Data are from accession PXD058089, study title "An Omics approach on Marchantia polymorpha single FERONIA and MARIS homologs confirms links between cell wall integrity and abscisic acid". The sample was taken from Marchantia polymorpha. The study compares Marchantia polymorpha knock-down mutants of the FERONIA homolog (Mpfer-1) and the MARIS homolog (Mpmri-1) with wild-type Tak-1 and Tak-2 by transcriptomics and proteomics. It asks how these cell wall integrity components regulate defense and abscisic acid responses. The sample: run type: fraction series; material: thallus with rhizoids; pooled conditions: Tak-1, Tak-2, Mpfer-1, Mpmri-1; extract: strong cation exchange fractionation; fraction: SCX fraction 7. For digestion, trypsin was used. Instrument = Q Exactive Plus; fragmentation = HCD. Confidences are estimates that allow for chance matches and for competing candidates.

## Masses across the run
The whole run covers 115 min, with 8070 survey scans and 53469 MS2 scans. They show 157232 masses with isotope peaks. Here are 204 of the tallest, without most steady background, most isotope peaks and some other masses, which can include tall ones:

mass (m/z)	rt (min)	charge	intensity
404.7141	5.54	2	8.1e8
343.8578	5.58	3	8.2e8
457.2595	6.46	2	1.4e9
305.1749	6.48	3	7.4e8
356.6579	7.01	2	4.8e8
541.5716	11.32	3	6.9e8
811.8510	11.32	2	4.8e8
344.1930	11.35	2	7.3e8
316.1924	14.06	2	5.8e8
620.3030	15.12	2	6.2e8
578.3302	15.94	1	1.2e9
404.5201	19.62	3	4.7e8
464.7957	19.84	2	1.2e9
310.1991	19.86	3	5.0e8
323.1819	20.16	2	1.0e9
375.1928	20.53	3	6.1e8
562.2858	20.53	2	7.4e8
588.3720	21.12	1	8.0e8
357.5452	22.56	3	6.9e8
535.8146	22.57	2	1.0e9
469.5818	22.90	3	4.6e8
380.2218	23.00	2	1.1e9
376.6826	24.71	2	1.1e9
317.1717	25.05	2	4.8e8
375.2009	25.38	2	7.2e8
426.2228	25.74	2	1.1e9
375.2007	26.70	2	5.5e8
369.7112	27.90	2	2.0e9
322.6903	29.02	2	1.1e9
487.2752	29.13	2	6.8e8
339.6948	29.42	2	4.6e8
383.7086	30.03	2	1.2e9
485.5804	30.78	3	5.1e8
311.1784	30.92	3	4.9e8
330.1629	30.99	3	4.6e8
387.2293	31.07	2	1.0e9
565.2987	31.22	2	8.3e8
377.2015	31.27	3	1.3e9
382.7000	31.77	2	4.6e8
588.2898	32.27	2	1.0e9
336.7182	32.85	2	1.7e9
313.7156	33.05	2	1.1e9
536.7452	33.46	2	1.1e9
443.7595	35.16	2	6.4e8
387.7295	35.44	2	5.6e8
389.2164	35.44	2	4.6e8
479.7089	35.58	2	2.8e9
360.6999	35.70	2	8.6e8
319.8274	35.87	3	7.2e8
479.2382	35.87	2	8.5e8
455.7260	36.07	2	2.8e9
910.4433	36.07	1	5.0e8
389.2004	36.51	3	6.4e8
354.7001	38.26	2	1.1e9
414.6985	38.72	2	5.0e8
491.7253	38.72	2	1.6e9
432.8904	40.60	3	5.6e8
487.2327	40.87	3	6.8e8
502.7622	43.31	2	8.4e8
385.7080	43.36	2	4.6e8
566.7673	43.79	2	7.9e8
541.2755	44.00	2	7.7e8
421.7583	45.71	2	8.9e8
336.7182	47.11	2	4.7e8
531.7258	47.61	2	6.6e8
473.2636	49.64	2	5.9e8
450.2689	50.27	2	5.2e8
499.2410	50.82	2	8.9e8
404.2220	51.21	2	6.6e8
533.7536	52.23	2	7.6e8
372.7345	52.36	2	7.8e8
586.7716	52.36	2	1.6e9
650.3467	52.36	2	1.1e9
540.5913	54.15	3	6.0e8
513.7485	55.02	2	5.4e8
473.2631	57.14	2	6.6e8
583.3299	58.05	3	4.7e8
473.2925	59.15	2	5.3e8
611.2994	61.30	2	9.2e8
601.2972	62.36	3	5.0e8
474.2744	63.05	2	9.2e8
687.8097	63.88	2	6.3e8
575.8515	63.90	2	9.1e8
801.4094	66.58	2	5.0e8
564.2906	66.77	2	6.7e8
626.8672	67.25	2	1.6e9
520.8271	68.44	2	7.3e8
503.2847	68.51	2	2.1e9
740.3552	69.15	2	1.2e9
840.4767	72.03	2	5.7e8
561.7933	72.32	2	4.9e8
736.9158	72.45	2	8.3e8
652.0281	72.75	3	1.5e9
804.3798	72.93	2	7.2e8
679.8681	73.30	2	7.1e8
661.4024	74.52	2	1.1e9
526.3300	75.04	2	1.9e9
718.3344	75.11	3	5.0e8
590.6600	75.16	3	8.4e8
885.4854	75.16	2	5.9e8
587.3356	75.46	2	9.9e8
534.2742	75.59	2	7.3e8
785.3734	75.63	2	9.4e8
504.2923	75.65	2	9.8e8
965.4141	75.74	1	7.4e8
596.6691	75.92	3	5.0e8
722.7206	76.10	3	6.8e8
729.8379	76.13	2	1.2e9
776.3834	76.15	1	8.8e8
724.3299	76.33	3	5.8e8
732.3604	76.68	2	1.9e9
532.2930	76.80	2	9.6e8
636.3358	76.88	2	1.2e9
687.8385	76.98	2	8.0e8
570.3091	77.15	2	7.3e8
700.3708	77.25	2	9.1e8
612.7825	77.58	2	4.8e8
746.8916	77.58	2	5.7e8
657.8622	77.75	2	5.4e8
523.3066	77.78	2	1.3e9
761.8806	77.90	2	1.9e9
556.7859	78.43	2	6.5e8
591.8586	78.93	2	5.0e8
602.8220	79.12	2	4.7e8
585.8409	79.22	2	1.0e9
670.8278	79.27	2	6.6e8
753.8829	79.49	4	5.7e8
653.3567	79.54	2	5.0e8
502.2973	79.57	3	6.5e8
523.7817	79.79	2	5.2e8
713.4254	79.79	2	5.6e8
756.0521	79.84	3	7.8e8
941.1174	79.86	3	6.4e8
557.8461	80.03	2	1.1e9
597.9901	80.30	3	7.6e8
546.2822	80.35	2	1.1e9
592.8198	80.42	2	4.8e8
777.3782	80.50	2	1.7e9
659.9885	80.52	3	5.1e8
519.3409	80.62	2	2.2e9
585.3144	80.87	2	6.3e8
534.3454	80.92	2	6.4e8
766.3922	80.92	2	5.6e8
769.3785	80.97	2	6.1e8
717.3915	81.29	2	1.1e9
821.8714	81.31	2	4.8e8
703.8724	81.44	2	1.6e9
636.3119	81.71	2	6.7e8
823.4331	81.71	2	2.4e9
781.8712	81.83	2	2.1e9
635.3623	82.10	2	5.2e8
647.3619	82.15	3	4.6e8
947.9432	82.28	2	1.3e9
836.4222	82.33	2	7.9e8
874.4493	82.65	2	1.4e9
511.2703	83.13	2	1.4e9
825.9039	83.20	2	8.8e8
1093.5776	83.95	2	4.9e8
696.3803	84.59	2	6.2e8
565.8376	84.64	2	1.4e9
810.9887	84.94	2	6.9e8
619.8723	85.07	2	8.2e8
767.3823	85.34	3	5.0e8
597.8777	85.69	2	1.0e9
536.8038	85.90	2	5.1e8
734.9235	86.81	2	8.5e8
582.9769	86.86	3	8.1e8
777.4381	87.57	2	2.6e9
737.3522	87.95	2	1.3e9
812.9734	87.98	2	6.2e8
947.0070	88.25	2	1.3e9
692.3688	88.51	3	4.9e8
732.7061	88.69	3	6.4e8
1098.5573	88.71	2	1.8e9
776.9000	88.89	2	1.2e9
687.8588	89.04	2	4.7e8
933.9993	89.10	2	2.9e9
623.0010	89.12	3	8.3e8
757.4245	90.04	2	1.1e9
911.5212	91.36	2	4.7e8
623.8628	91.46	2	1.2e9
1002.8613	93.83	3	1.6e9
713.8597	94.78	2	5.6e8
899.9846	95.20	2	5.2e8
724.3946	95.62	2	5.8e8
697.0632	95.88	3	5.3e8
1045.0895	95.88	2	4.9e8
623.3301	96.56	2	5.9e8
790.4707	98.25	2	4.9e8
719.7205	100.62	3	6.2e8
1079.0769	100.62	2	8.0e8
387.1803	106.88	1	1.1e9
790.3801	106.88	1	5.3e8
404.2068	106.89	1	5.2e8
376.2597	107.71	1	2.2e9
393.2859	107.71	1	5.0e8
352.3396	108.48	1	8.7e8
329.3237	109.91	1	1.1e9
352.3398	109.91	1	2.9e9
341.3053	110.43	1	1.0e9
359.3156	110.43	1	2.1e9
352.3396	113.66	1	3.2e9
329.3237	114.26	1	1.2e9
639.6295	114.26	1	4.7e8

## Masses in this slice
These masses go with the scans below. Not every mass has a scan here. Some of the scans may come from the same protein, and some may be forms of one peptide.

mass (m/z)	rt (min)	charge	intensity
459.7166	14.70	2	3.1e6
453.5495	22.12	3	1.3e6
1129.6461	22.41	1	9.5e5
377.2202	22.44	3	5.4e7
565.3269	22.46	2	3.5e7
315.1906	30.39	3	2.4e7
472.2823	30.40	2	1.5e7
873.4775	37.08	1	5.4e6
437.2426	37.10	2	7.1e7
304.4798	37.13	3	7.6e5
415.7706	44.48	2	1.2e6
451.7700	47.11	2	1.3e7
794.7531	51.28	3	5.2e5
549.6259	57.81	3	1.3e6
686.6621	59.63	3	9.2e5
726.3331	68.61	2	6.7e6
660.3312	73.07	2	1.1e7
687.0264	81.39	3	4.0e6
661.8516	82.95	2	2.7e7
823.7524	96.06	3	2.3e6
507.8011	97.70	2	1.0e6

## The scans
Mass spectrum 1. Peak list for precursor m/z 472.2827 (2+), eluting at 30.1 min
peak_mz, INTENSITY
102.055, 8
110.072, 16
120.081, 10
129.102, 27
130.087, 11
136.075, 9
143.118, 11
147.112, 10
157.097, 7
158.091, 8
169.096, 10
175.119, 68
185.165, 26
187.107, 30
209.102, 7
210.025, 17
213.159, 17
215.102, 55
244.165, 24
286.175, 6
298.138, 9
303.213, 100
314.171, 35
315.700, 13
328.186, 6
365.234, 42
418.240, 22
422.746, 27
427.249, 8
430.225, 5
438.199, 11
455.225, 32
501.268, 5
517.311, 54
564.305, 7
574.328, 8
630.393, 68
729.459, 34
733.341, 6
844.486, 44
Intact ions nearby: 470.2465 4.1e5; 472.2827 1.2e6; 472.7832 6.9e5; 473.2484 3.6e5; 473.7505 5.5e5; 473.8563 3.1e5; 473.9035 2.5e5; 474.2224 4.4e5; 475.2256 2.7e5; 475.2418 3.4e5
Best hit: VDVLVDKR [almost certain]
From: Transaldolase (AXG93_593s1220, A0A176WR13)
Interpreted peaks:
mz,ion
175.119,y1
303.213,y2
418.240,y3
517.311,y4
630.393,y5
315.700,y5(2+)
729.459,y6
365.234,y6(2+)
844.486,y7
422.746,y7(2+)
215.102,b2
314.171,b3
158.091,y1-17
187.107,a2
286.175,a3
185.165,int VL-28
213.159,int VL
328.186,int DVL

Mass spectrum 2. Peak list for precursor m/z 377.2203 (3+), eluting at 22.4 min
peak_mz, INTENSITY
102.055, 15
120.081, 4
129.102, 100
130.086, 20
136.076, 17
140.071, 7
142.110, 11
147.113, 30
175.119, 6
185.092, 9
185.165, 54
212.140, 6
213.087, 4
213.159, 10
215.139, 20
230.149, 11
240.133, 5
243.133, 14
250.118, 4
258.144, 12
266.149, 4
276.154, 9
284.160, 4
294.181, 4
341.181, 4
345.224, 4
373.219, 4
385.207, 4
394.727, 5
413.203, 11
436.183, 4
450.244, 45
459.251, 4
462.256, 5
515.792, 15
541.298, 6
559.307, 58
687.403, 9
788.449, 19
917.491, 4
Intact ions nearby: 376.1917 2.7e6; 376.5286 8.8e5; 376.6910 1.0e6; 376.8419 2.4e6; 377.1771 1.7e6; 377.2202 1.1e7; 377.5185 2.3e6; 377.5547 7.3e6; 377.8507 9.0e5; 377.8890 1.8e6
Best hit: VLETKPSVEK [almost certain]
From: Transaldolase (AXG93_593s1220, A0A176WR13)
Interpreted peaks:
mz,ion
147.113,y1
276.154,y2
462.256,y4
559.307,y5
687.403,y6
788.449,y7
394.727,y7(2+)
917.491,y8
459.251,y8(2+)
515.792,y9(2+)
213.159,b2
129.102,y1-18
130.086,y1-17
258.144,y2-18
541.298,y5-18
450.244,y8-18(2+)
185.165,a2
185.092,int PS
212.140,int TK-18
215.139,int LE-28
230.149,int TK
243.133,int LE
266.149,int PSV-18
284.160,int PSV
413.203,int PSVE
102.055,imm(E)

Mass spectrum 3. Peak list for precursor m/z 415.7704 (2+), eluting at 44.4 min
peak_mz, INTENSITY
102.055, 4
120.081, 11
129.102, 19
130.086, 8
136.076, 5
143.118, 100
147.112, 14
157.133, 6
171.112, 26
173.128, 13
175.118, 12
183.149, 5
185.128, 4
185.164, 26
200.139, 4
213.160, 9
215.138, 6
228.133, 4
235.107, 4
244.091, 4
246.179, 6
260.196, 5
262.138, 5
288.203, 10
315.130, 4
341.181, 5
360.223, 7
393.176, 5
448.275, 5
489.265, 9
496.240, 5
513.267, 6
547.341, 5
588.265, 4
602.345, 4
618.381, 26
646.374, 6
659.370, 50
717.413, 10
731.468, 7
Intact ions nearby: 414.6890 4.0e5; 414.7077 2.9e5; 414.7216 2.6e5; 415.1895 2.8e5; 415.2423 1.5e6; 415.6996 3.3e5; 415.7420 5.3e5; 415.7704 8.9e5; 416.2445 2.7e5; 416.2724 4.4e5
Best hit: LGLVSTIK [highly likely]
From: TFIIB-type domain-containing protein (AXG93_2782s1150, A0A176WSE5)
Interpreted peaks:
mz,ion
147.112,y1
260.196,y2
448.275,y4
547.341,y5
171.112,b2
129.102,y1-18
130.086,y1-17
143.118,a2

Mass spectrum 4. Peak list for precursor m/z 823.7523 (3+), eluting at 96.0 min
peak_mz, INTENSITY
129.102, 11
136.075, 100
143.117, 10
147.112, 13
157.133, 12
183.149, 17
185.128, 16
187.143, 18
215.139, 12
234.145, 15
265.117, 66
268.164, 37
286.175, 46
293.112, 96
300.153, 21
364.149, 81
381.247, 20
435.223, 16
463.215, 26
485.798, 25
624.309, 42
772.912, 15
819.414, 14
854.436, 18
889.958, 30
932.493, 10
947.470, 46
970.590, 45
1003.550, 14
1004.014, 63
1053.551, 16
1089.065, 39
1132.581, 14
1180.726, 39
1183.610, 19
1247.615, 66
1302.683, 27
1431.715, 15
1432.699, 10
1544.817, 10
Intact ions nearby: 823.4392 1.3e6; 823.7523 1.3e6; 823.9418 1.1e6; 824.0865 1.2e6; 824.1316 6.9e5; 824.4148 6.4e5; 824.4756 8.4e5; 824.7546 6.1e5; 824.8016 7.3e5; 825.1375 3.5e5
Best hit: YEAVIDAYLEGLEAIKNDDLSK [almost certain]
From: Transaldolase (AXG93_593s1220, A0A176WR13)
Interpreted peaks:
mz,ion
147.112,y1
234.145,y2
819.414,y7
932.493,y8
1003.550,y9
1132.581,y10
1302.683,y12
1431.715,y13
1544.817,y14
772.912,y14(2+)
854.436,y15(2+)
947.470,y17(2+)
1004.014,y18(2+)
1053.551,y19(2+)
1089.065,y20(2+)
293.112,b2
364.149,b3
463.215,b4
889.958,b16(2+)
129.102,y1-18
265.117,a2
435.223,a4
157.133,int AI-28
185.128,int AI
300.153,int EAV
136.075,imm(Y)

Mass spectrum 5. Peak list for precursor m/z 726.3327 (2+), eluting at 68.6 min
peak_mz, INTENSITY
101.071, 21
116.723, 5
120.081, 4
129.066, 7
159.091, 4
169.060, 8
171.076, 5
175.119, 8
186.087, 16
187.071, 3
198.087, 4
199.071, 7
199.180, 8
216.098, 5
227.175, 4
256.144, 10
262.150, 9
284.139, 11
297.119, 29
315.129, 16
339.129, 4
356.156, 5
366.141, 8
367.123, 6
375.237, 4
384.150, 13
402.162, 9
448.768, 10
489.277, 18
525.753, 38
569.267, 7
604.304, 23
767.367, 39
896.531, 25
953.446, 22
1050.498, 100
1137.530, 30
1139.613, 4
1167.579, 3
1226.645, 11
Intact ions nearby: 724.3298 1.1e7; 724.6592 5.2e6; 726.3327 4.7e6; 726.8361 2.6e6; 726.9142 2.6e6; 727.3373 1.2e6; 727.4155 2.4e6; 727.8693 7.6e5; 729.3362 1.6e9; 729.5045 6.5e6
Best hit: EGQSPWYDNLSR [almost certain]
From: Transaldolase (AXG93_593s1220, A0A176WR13)
Interpreted peaks:
mz,ion
175.119,y1
262.150,y2
375.237,y3
489.277,y4
604.304,y5
767.367,y6
953.446,y7
1050.498,y8
525.753,y8(2+)
1137.530,y9
569.267,y9(2+)
187.071,b2
315.129,b3
402.162,b4
169.060,b2-18
297.119,b3-18
384.150,b4-18
186.087,int GQ
198.087,int QS-18
216.098,int QS
256.144,int PW-28
284.139,int PW
101.071,imm(Q)
159.091,imm(W)

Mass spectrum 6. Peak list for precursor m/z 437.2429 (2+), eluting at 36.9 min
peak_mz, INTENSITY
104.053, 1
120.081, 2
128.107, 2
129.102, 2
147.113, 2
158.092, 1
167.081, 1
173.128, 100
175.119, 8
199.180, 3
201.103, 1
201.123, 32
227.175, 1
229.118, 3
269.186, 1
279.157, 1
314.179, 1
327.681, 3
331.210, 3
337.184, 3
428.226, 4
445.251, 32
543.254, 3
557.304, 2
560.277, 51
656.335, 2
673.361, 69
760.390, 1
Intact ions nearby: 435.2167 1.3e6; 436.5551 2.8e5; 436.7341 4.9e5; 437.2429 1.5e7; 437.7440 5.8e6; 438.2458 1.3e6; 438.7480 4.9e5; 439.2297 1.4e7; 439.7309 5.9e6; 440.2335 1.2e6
Best hit: SLIDNGVR [almost certain]
From: Transaldolase (AXG93_593s1220, A0A176WR13)
Interpreted peaks:
mz,ion
175.119,y1
331.210,y3
445.251,y4
560.277,y5
673.361,y6
337.184,y6(2+)
201.123,b2
158.092,y1-17
314.179,y3-17
428.226,y4-17
543.254,y5-17
656.335,y6-17
173.128,a2
199.180,int LI-28
227.175,int LI
229.118,int ID

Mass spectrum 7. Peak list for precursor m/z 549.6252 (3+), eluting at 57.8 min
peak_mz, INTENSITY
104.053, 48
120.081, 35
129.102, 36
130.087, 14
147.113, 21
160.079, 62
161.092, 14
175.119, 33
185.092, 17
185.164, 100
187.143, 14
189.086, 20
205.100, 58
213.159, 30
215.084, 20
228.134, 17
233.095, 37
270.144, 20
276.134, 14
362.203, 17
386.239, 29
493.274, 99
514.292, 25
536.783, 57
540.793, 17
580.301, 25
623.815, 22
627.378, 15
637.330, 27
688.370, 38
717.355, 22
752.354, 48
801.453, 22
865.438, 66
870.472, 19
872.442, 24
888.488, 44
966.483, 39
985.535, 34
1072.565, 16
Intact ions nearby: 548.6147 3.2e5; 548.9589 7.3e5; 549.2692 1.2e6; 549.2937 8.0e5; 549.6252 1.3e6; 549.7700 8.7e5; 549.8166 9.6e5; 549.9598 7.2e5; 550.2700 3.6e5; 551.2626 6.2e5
Best hit: TSVISSPEDDSLIKR [highly likely]
From: DUF4378 domain-containing protein (AXG93_4118s1050, A0A176W2H5)
Interpreted peaks:
mz,ion
175.119,y1
1072.565,y9
536.783,y9(2+)
580.301,y10(2+)
623.815,y11(2+)
189.086,b2
270.144,b3-18
161.092,a2

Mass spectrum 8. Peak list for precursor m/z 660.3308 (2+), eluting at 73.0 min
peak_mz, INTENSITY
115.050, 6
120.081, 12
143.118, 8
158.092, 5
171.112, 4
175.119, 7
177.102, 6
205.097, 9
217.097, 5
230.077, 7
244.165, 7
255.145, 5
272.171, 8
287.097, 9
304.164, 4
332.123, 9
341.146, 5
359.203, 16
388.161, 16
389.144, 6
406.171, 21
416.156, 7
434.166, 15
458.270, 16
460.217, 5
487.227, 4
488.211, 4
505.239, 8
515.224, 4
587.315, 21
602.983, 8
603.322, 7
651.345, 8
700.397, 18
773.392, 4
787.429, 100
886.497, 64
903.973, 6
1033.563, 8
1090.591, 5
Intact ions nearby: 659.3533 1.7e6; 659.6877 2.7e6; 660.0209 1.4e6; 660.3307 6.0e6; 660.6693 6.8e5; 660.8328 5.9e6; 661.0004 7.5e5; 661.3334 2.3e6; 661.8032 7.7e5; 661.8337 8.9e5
Best hit: GGDGFVSLEVSPR [almost certain]
From: Transaldolase (AXG93_593s1220, A0A176WR13)
Interpreted peaks:
mz,ion
175.119,y1
272.171,y2
359.203,y3
458.270,y4
587.315,y5
700.397,y6
787.429,y7
886.497,y8
1033.563,y9
1090.591,y10
115.050,b2
230.077,b3
287.097,b4
434.166,b5
158.092,y1-17
255.145,y2-17
416.156,b5-18
515.224,b6-18
406.171,a5
177.102,int GF-28
205.097,int GF
304.164,int GFV
120.081,imm(F)

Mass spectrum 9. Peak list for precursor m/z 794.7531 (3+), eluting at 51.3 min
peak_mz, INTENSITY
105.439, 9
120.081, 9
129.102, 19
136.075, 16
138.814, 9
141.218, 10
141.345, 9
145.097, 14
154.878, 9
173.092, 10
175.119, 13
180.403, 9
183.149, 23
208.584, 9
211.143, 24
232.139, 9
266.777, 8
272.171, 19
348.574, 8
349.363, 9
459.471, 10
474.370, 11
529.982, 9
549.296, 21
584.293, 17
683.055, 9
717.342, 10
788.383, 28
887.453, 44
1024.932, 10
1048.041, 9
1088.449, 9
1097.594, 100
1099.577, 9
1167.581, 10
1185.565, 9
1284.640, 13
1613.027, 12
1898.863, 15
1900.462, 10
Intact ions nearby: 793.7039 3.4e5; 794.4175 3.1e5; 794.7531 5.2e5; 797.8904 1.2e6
Best hit: VKQEQQQSAASVPIVASTQEPR isolated at M+1 [highly likely]
From: DUF4378 domain-containing protein (AXG93_4118s1050, A0A176W2H5)
Interpreted peaks:
mz,ion
175.119,y1
272.171,y2
717.342,y6
788.383,y7
887.453,y8
1097.594,y10
549.296,y10(2+)
1185.565,b11
1284.640,b12
211.143,b2-17
1167.581,b11-18
584.293,b11-18(2+)

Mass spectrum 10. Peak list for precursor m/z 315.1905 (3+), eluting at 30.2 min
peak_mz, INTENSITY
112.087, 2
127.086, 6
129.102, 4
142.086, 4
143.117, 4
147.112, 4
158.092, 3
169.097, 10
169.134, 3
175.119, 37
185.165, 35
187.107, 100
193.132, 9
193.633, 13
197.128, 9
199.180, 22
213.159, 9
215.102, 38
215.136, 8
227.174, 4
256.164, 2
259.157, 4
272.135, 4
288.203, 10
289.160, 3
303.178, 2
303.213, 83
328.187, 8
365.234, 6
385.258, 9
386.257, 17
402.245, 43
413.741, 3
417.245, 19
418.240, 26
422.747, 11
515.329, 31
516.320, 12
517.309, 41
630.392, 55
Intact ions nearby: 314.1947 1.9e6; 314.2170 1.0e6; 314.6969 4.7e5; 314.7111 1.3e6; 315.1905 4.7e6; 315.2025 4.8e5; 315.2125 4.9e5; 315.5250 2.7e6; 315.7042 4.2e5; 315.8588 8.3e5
Same neutral mass as scan 1, in a different charge state and at about the same time. Recurring here: scan 1's b2, y1, y2, y3, y4, y5, y6(2+) and y7(2+).
Best hit: VDVLVDKR [almost certain]
From: Transaldolase (AXG93_593s1220, A0A176WR13)
Interpreted peaks:
mz,ion
175.119,y1
303.213,y2
418.240,y3
517.309,y4
259.157,y4(2+)
630.392,y5
365.234,y6(2+)
422.747,y7(2+)
215.102,b2
158.092,y1-17
413.741,y7-18(2+)
187.107,a2
185.165,int VL-28
213.159,int VL
328.187,int DVL
112.087,imm(R-17)

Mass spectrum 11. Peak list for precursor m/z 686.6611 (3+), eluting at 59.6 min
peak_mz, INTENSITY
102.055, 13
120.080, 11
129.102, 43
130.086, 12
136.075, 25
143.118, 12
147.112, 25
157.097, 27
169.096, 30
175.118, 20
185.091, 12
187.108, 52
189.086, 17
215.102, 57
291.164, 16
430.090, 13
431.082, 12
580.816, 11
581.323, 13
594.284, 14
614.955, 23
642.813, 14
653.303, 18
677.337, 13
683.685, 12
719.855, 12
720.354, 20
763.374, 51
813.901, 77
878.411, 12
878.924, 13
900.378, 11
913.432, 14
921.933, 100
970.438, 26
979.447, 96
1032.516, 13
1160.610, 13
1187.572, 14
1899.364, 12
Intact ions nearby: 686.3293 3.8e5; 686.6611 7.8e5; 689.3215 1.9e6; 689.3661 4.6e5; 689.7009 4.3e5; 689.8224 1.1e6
Best hit: VDSETSYDKDLDRLESGK isolated at M+1 [almost certain]
From: Uncharacterized protein (AXG93_4368s1750, A0A176VZT6)
Interpreted peaks:
mz,ion
147.112,y1
291.164,y3
1032.516,y9
1160.610,y10
580.816,y10(2+)
719.855,y12(2+)
763.374,y13(2+)
813.901,y14(2+)
878.411,y15(2+)
921.933,y16(2+)
614.955,y16(3+)
979.447,y17(2+)
653.303,y17(3+)
215.102,b2
129.102,y1-18
130.086,y1-17
913.432,y16-17(2+)
970.438,y17-18(2+)
187.108,a2
189.086,int TS
102.055,imm(E)
136.075,imm(Y)
720.354,y12(2+) 13C

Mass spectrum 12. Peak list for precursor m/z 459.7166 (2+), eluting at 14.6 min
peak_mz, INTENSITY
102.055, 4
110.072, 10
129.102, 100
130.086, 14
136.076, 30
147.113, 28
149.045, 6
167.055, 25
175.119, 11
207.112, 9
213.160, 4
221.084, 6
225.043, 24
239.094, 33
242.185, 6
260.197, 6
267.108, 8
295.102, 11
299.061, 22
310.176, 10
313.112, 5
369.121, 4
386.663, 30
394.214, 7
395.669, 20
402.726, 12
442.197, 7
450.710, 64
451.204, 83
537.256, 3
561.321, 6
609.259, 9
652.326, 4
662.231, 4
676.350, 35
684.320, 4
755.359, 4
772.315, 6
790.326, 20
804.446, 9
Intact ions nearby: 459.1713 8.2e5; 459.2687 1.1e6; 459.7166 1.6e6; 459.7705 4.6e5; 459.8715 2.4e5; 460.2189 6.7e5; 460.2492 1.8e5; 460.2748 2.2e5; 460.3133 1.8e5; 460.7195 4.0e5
Best hit: HEGGLDYK [about even]
From: JmjC domain-containing protein (Mp_5g06080, A0AAF6BFG3), if the peptide is right
Interpreted peaks:
mz,ion
147.113,y1
310.176,y2
652.326,y6
267.108,b2
609.259,b6
772.315,b7
386.663,b7(2+)
129.102,y1-18
130.086,y1-17
450.710,prec-18(2+)
451.204,prec-17(2+)
102.055,imm(E)
110.072,imm(H)
136.076,imm(Y)

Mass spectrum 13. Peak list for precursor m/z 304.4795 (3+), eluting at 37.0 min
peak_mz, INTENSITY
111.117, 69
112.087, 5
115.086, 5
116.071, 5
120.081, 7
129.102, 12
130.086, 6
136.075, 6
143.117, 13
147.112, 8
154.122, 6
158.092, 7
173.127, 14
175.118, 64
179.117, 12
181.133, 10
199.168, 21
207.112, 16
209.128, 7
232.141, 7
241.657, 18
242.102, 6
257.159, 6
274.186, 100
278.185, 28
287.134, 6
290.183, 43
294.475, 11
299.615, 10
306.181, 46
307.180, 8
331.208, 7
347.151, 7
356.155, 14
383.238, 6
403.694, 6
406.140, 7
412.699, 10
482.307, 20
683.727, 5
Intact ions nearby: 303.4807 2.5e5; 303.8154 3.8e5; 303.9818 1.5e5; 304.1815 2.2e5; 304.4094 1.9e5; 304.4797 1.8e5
Compared with scan 6, this peptide measures about 37.95 Da heavier. The peaks in common include that scan's y1 and y3. Moved by the same mass, divided by the ion's charge: scan 6's y6(2+) to 356.155.
Best hit: SLIDNGVR with a calcium ion in place of two protons (+37.947 Da); the site is not settled [highly likely]
From: Transaldolase (AXG93_593s1220, A0A176WR13)
Interpreted peaks:
mz,ion
175.118,y1
274.186,y2
331.208,y3
299.615,y5(2+)
356.155,y6(2+)
412.699,y7(2+)
158.092,y1-17
257.159,y2-17
347.151,y6-18(2+)
403.694,y7-18(2+)
173.127,a2
112.087,imm(R-17)

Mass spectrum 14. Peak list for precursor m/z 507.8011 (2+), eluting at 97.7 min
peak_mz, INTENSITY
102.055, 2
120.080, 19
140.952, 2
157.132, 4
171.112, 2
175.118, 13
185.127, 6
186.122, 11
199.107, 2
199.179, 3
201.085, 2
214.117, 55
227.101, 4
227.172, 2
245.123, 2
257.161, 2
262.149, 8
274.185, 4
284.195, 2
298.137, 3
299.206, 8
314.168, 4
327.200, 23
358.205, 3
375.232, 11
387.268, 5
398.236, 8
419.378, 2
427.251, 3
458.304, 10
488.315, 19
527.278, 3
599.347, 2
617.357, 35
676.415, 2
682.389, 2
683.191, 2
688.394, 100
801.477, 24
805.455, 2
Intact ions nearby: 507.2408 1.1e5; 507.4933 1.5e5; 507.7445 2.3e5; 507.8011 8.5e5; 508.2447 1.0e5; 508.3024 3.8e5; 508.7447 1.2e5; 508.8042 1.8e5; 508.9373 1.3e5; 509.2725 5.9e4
Best hit: VAGVAEVTIR [almost certain]
From: TFIIB-type domain-containing protein (AXG93_2782s1150, A0A176WSE5)
Interpreted peaks:
mz,ion
175.118,y1
488.315,y4
617.357,y5
688.394,y6
171.112,b2
327.200,b4
398.236,b5
527.278,b6
599.347,y5-18
299.206,a4
201.085,int AE
102.055,imm(E)

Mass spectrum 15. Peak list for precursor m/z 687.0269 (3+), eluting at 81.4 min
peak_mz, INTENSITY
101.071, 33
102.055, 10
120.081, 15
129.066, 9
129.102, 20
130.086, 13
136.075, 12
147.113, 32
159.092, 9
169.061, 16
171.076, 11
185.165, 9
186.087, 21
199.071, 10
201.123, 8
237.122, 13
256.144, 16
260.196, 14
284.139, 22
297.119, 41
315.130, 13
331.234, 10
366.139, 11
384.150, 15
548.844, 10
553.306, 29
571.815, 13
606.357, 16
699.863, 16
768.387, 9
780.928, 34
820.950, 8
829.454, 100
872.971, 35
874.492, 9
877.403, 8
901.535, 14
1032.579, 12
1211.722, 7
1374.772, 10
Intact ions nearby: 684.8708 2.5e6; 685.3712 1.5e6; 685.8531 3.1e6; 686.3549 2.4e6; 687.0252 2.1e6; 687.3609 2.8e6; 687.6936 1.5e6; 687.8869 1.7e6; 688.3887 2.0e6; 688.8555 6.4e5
Relative to scan 5, this peptide measures about 607.41 Da heavier. The peaks in common include scan 5's b3. Shifted by that mass, divided by the ion's charge: that scan's y6 to 1374.772 (y12 here), y8(2+) to 829.454 (y14(2+) here), y9(2+) to 872.971 (y15(2+) here).
Best hit: EGQSPWYDNLSRPVVALK [almost certain]
From: Transaldolase (AXG93_593s1220, A0A176WR13)
Interpreted peaks:
mz,ion
147.113,y1
260.196,y2
331.234,y3
548.844,y10(2+)
606.357,y11(2+)
1374.772,y12
780.928,y13(2+)
829.454,y14(2+)
872.971,y15(2+)
315.130,b3
129.102,y1-18
130.086,y1-17
169.061,b2-18
297.119,b3-18
384.150,b4-18
102.055,a1
186.087,int GQ
201.123,int LS
256.144,int PW-28
284.139,int PW
101.071,imm(Q)
136.075,imm(Y)
159.092,imm(W)

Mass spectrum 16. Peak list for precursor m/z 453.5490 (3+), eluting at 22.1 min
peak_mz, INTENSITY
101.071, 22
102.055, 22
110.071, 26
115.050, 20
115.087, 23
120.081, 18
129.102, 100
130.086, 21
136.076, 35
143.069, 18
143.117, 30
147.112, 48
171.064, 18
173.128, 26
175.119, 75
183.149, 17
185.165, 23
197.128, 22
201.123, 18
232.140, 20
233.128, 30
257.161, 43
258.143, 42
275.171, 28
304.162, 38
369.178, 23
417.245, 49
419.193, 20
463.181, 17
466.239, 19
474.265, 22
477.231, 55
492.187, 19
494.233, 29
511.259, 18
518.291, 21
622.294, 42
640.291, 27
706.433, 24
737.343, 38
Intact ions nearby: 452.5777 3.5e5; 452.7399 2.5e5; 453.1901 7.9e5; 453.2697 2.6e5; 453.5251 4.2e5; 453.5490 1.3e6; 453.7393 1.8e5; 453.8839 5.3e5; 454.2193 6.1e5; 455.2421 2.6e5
Best hit: GGEHLQPYSDQK [almost certain]
From: DUF4378 domain-containing protein (AXG93_4118s1050, A0A176W2H5)
Interpreted peaks:
mz,ion
147.112,y1
275.171,y2
477.231,y4
640.291,y5
737.343,y6
369.178,y6(2+)
115.050,b2
494.233,b5
622.294,b6
129.102,y1-18
130.086,y1-17
257.161,y2-18
258.143,y2-17
466.239,a5
463.181,int PYSD
101.071,imm(Q)
102.055,imm(E)
110.071,imm(H)
136.076,imm(Y)

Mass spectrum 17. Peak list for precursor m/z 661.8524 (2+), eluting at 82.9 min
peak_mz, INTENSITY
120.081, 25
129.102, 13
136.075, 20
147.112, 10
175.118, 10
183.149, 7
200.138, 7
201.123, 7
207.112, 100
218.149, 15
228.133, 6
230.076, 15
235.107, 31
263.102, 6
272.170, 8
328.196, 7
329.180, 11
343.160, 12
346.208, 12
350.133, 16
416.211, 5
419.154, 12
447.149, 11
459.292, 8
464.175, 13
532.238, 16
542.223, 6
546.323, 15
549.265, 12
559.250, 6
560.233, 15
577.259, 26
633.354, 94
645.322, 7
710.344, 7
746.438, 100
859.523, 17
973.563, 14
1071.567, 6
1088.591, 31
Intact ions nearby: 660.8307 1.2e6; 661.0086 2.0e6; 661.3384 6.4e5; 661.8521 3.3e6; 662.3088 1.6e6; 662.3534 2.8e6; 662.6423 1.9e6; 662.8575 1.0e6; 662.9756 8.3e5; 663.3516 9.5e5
Best hit: SFDNLISSLQAK [almost certain]
From: Transaldolase (AXG93_593s1220, A0A176WR13)
Interpreted peaks:
mz,ion
147.112,y1
218.149,y2
346.208,y3
459.292,y4
546.323,y5
633.354,y6
746.438,y7
859.523,y8
973.563,y9
1088.591,y10
235.107,b2
350.133,b3
464.175,b4
577.259,b5
129.102,y1-18
200.138,y2-18
201.123,y2-17
328.196,y3-18
329.180,y3-17
1071.567,y10-17
447.149,b4-17
559.250,b5-18
560.233,b5-17
207.112,a2
549.265,a5
228.133,int NL
230.076,int DN
263.102,int FD
343.160,int DNL
416.211,int SSLQ
120.081,imm(F)

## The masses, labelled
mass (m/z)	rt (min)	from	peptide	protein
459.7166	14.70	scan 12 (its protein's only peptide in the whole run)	HEGGLDYK (uncertain)	JmjC domain-containing protein (A0AAF6BFG3), if the peptide is right (rests on one peptide)
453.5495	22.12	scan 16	GGEHLQPYSDQK	DUF4378 domain-containing protein (A0A176W2H5)
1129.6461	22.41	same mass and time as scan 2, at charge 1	VLETKPSVEK	Transaldolase (A0A176WR13)
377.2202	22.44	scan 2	VLETKPSVEK	Transaldolase (A0A176WR13)
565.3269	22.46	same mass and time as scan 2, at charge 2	VLETKPSVEK	Transaldolase (A0A176WR13)
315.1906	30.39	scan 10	VDVLVDKR	Transaldolase (A0A176WR13)
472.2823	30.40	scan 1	VDVLVDKR	Transaldolase (A0A176WR13)
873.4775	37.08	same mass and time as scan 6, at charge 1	SLIDNGVR	Transaldolase (A0A176WR13)
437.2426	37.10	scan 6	SLIDNGVR	Transaldolase (A0A176WR13)
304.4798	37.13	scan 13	SLIDNGVR + a calcium ion in place of two protons (+37.947 Da) (site open)	Transaldolase (A0A176WR13)
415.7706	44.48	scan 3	LGLVSTIK	TFIIB-type domain-containing protein (A0A176WSE5)
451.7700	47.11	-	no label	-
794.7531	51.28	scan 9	VKQEQQQSAASVPIVASTQEPR isolated at M+1	DUF4378 domain-containing protein (A0A176W2H5)
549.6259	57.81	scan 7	TSVISSPEDDSLIKR	DUF4378 domain-containing protein (A0A176W2H5)
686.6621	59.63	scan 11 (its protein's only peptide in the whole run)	VDSETSYDKDLDRLESGK isolated at M+1	Uncharacterized protein (A0A176VZT6) (rests on one peptide)
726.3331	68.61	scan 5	EGQSPWYDNLSR	Transaldolase (A0A176WR13)
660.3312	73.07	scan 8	GGDGFVSLEVSPR	Transaldolase (A0A176WR13)
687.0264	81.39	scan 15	EGQSPWYDNLSRPVVALK	Transaldolase (A0A176WR13)
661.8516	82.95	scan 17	SFDNLISSLQAK	Transaldolase (A0A176WR13)
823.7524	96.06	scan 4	YEAVIDAYLEGLEAIKNDDLSK	Transaldolase (A0A176WR13)
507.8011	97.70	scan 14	VAGVAEVTIR	TFIIB-type domain-containing protein (A0A176WSE5)

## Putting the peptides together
- Scans 1, 2, 4, 5, 6, 8, 10, 13, 15 and 17: 8 peptides of Transaldolase (AXG93_593s1220, A0A176WR13). These scans cover residues 223-232, 243-268, 329-341, 400-421, 433-440 and 577-588 of its 592 residues.
- Scans 3 and 14: 2 peptides of TFIIB-type domain-containing protein (AXG93_2782s1150, A0A176WSE5). These scans cover residues 118-125 and 272-281 of its 311 residues.
- Scans 7, 9 and 16: 3 peptides of DUF4378 domain-containing protein (AXG93_4118s1050, A0A176W2H5). These scans cover residues 225-236, 579-600 and 964-978 of its 1375 residues.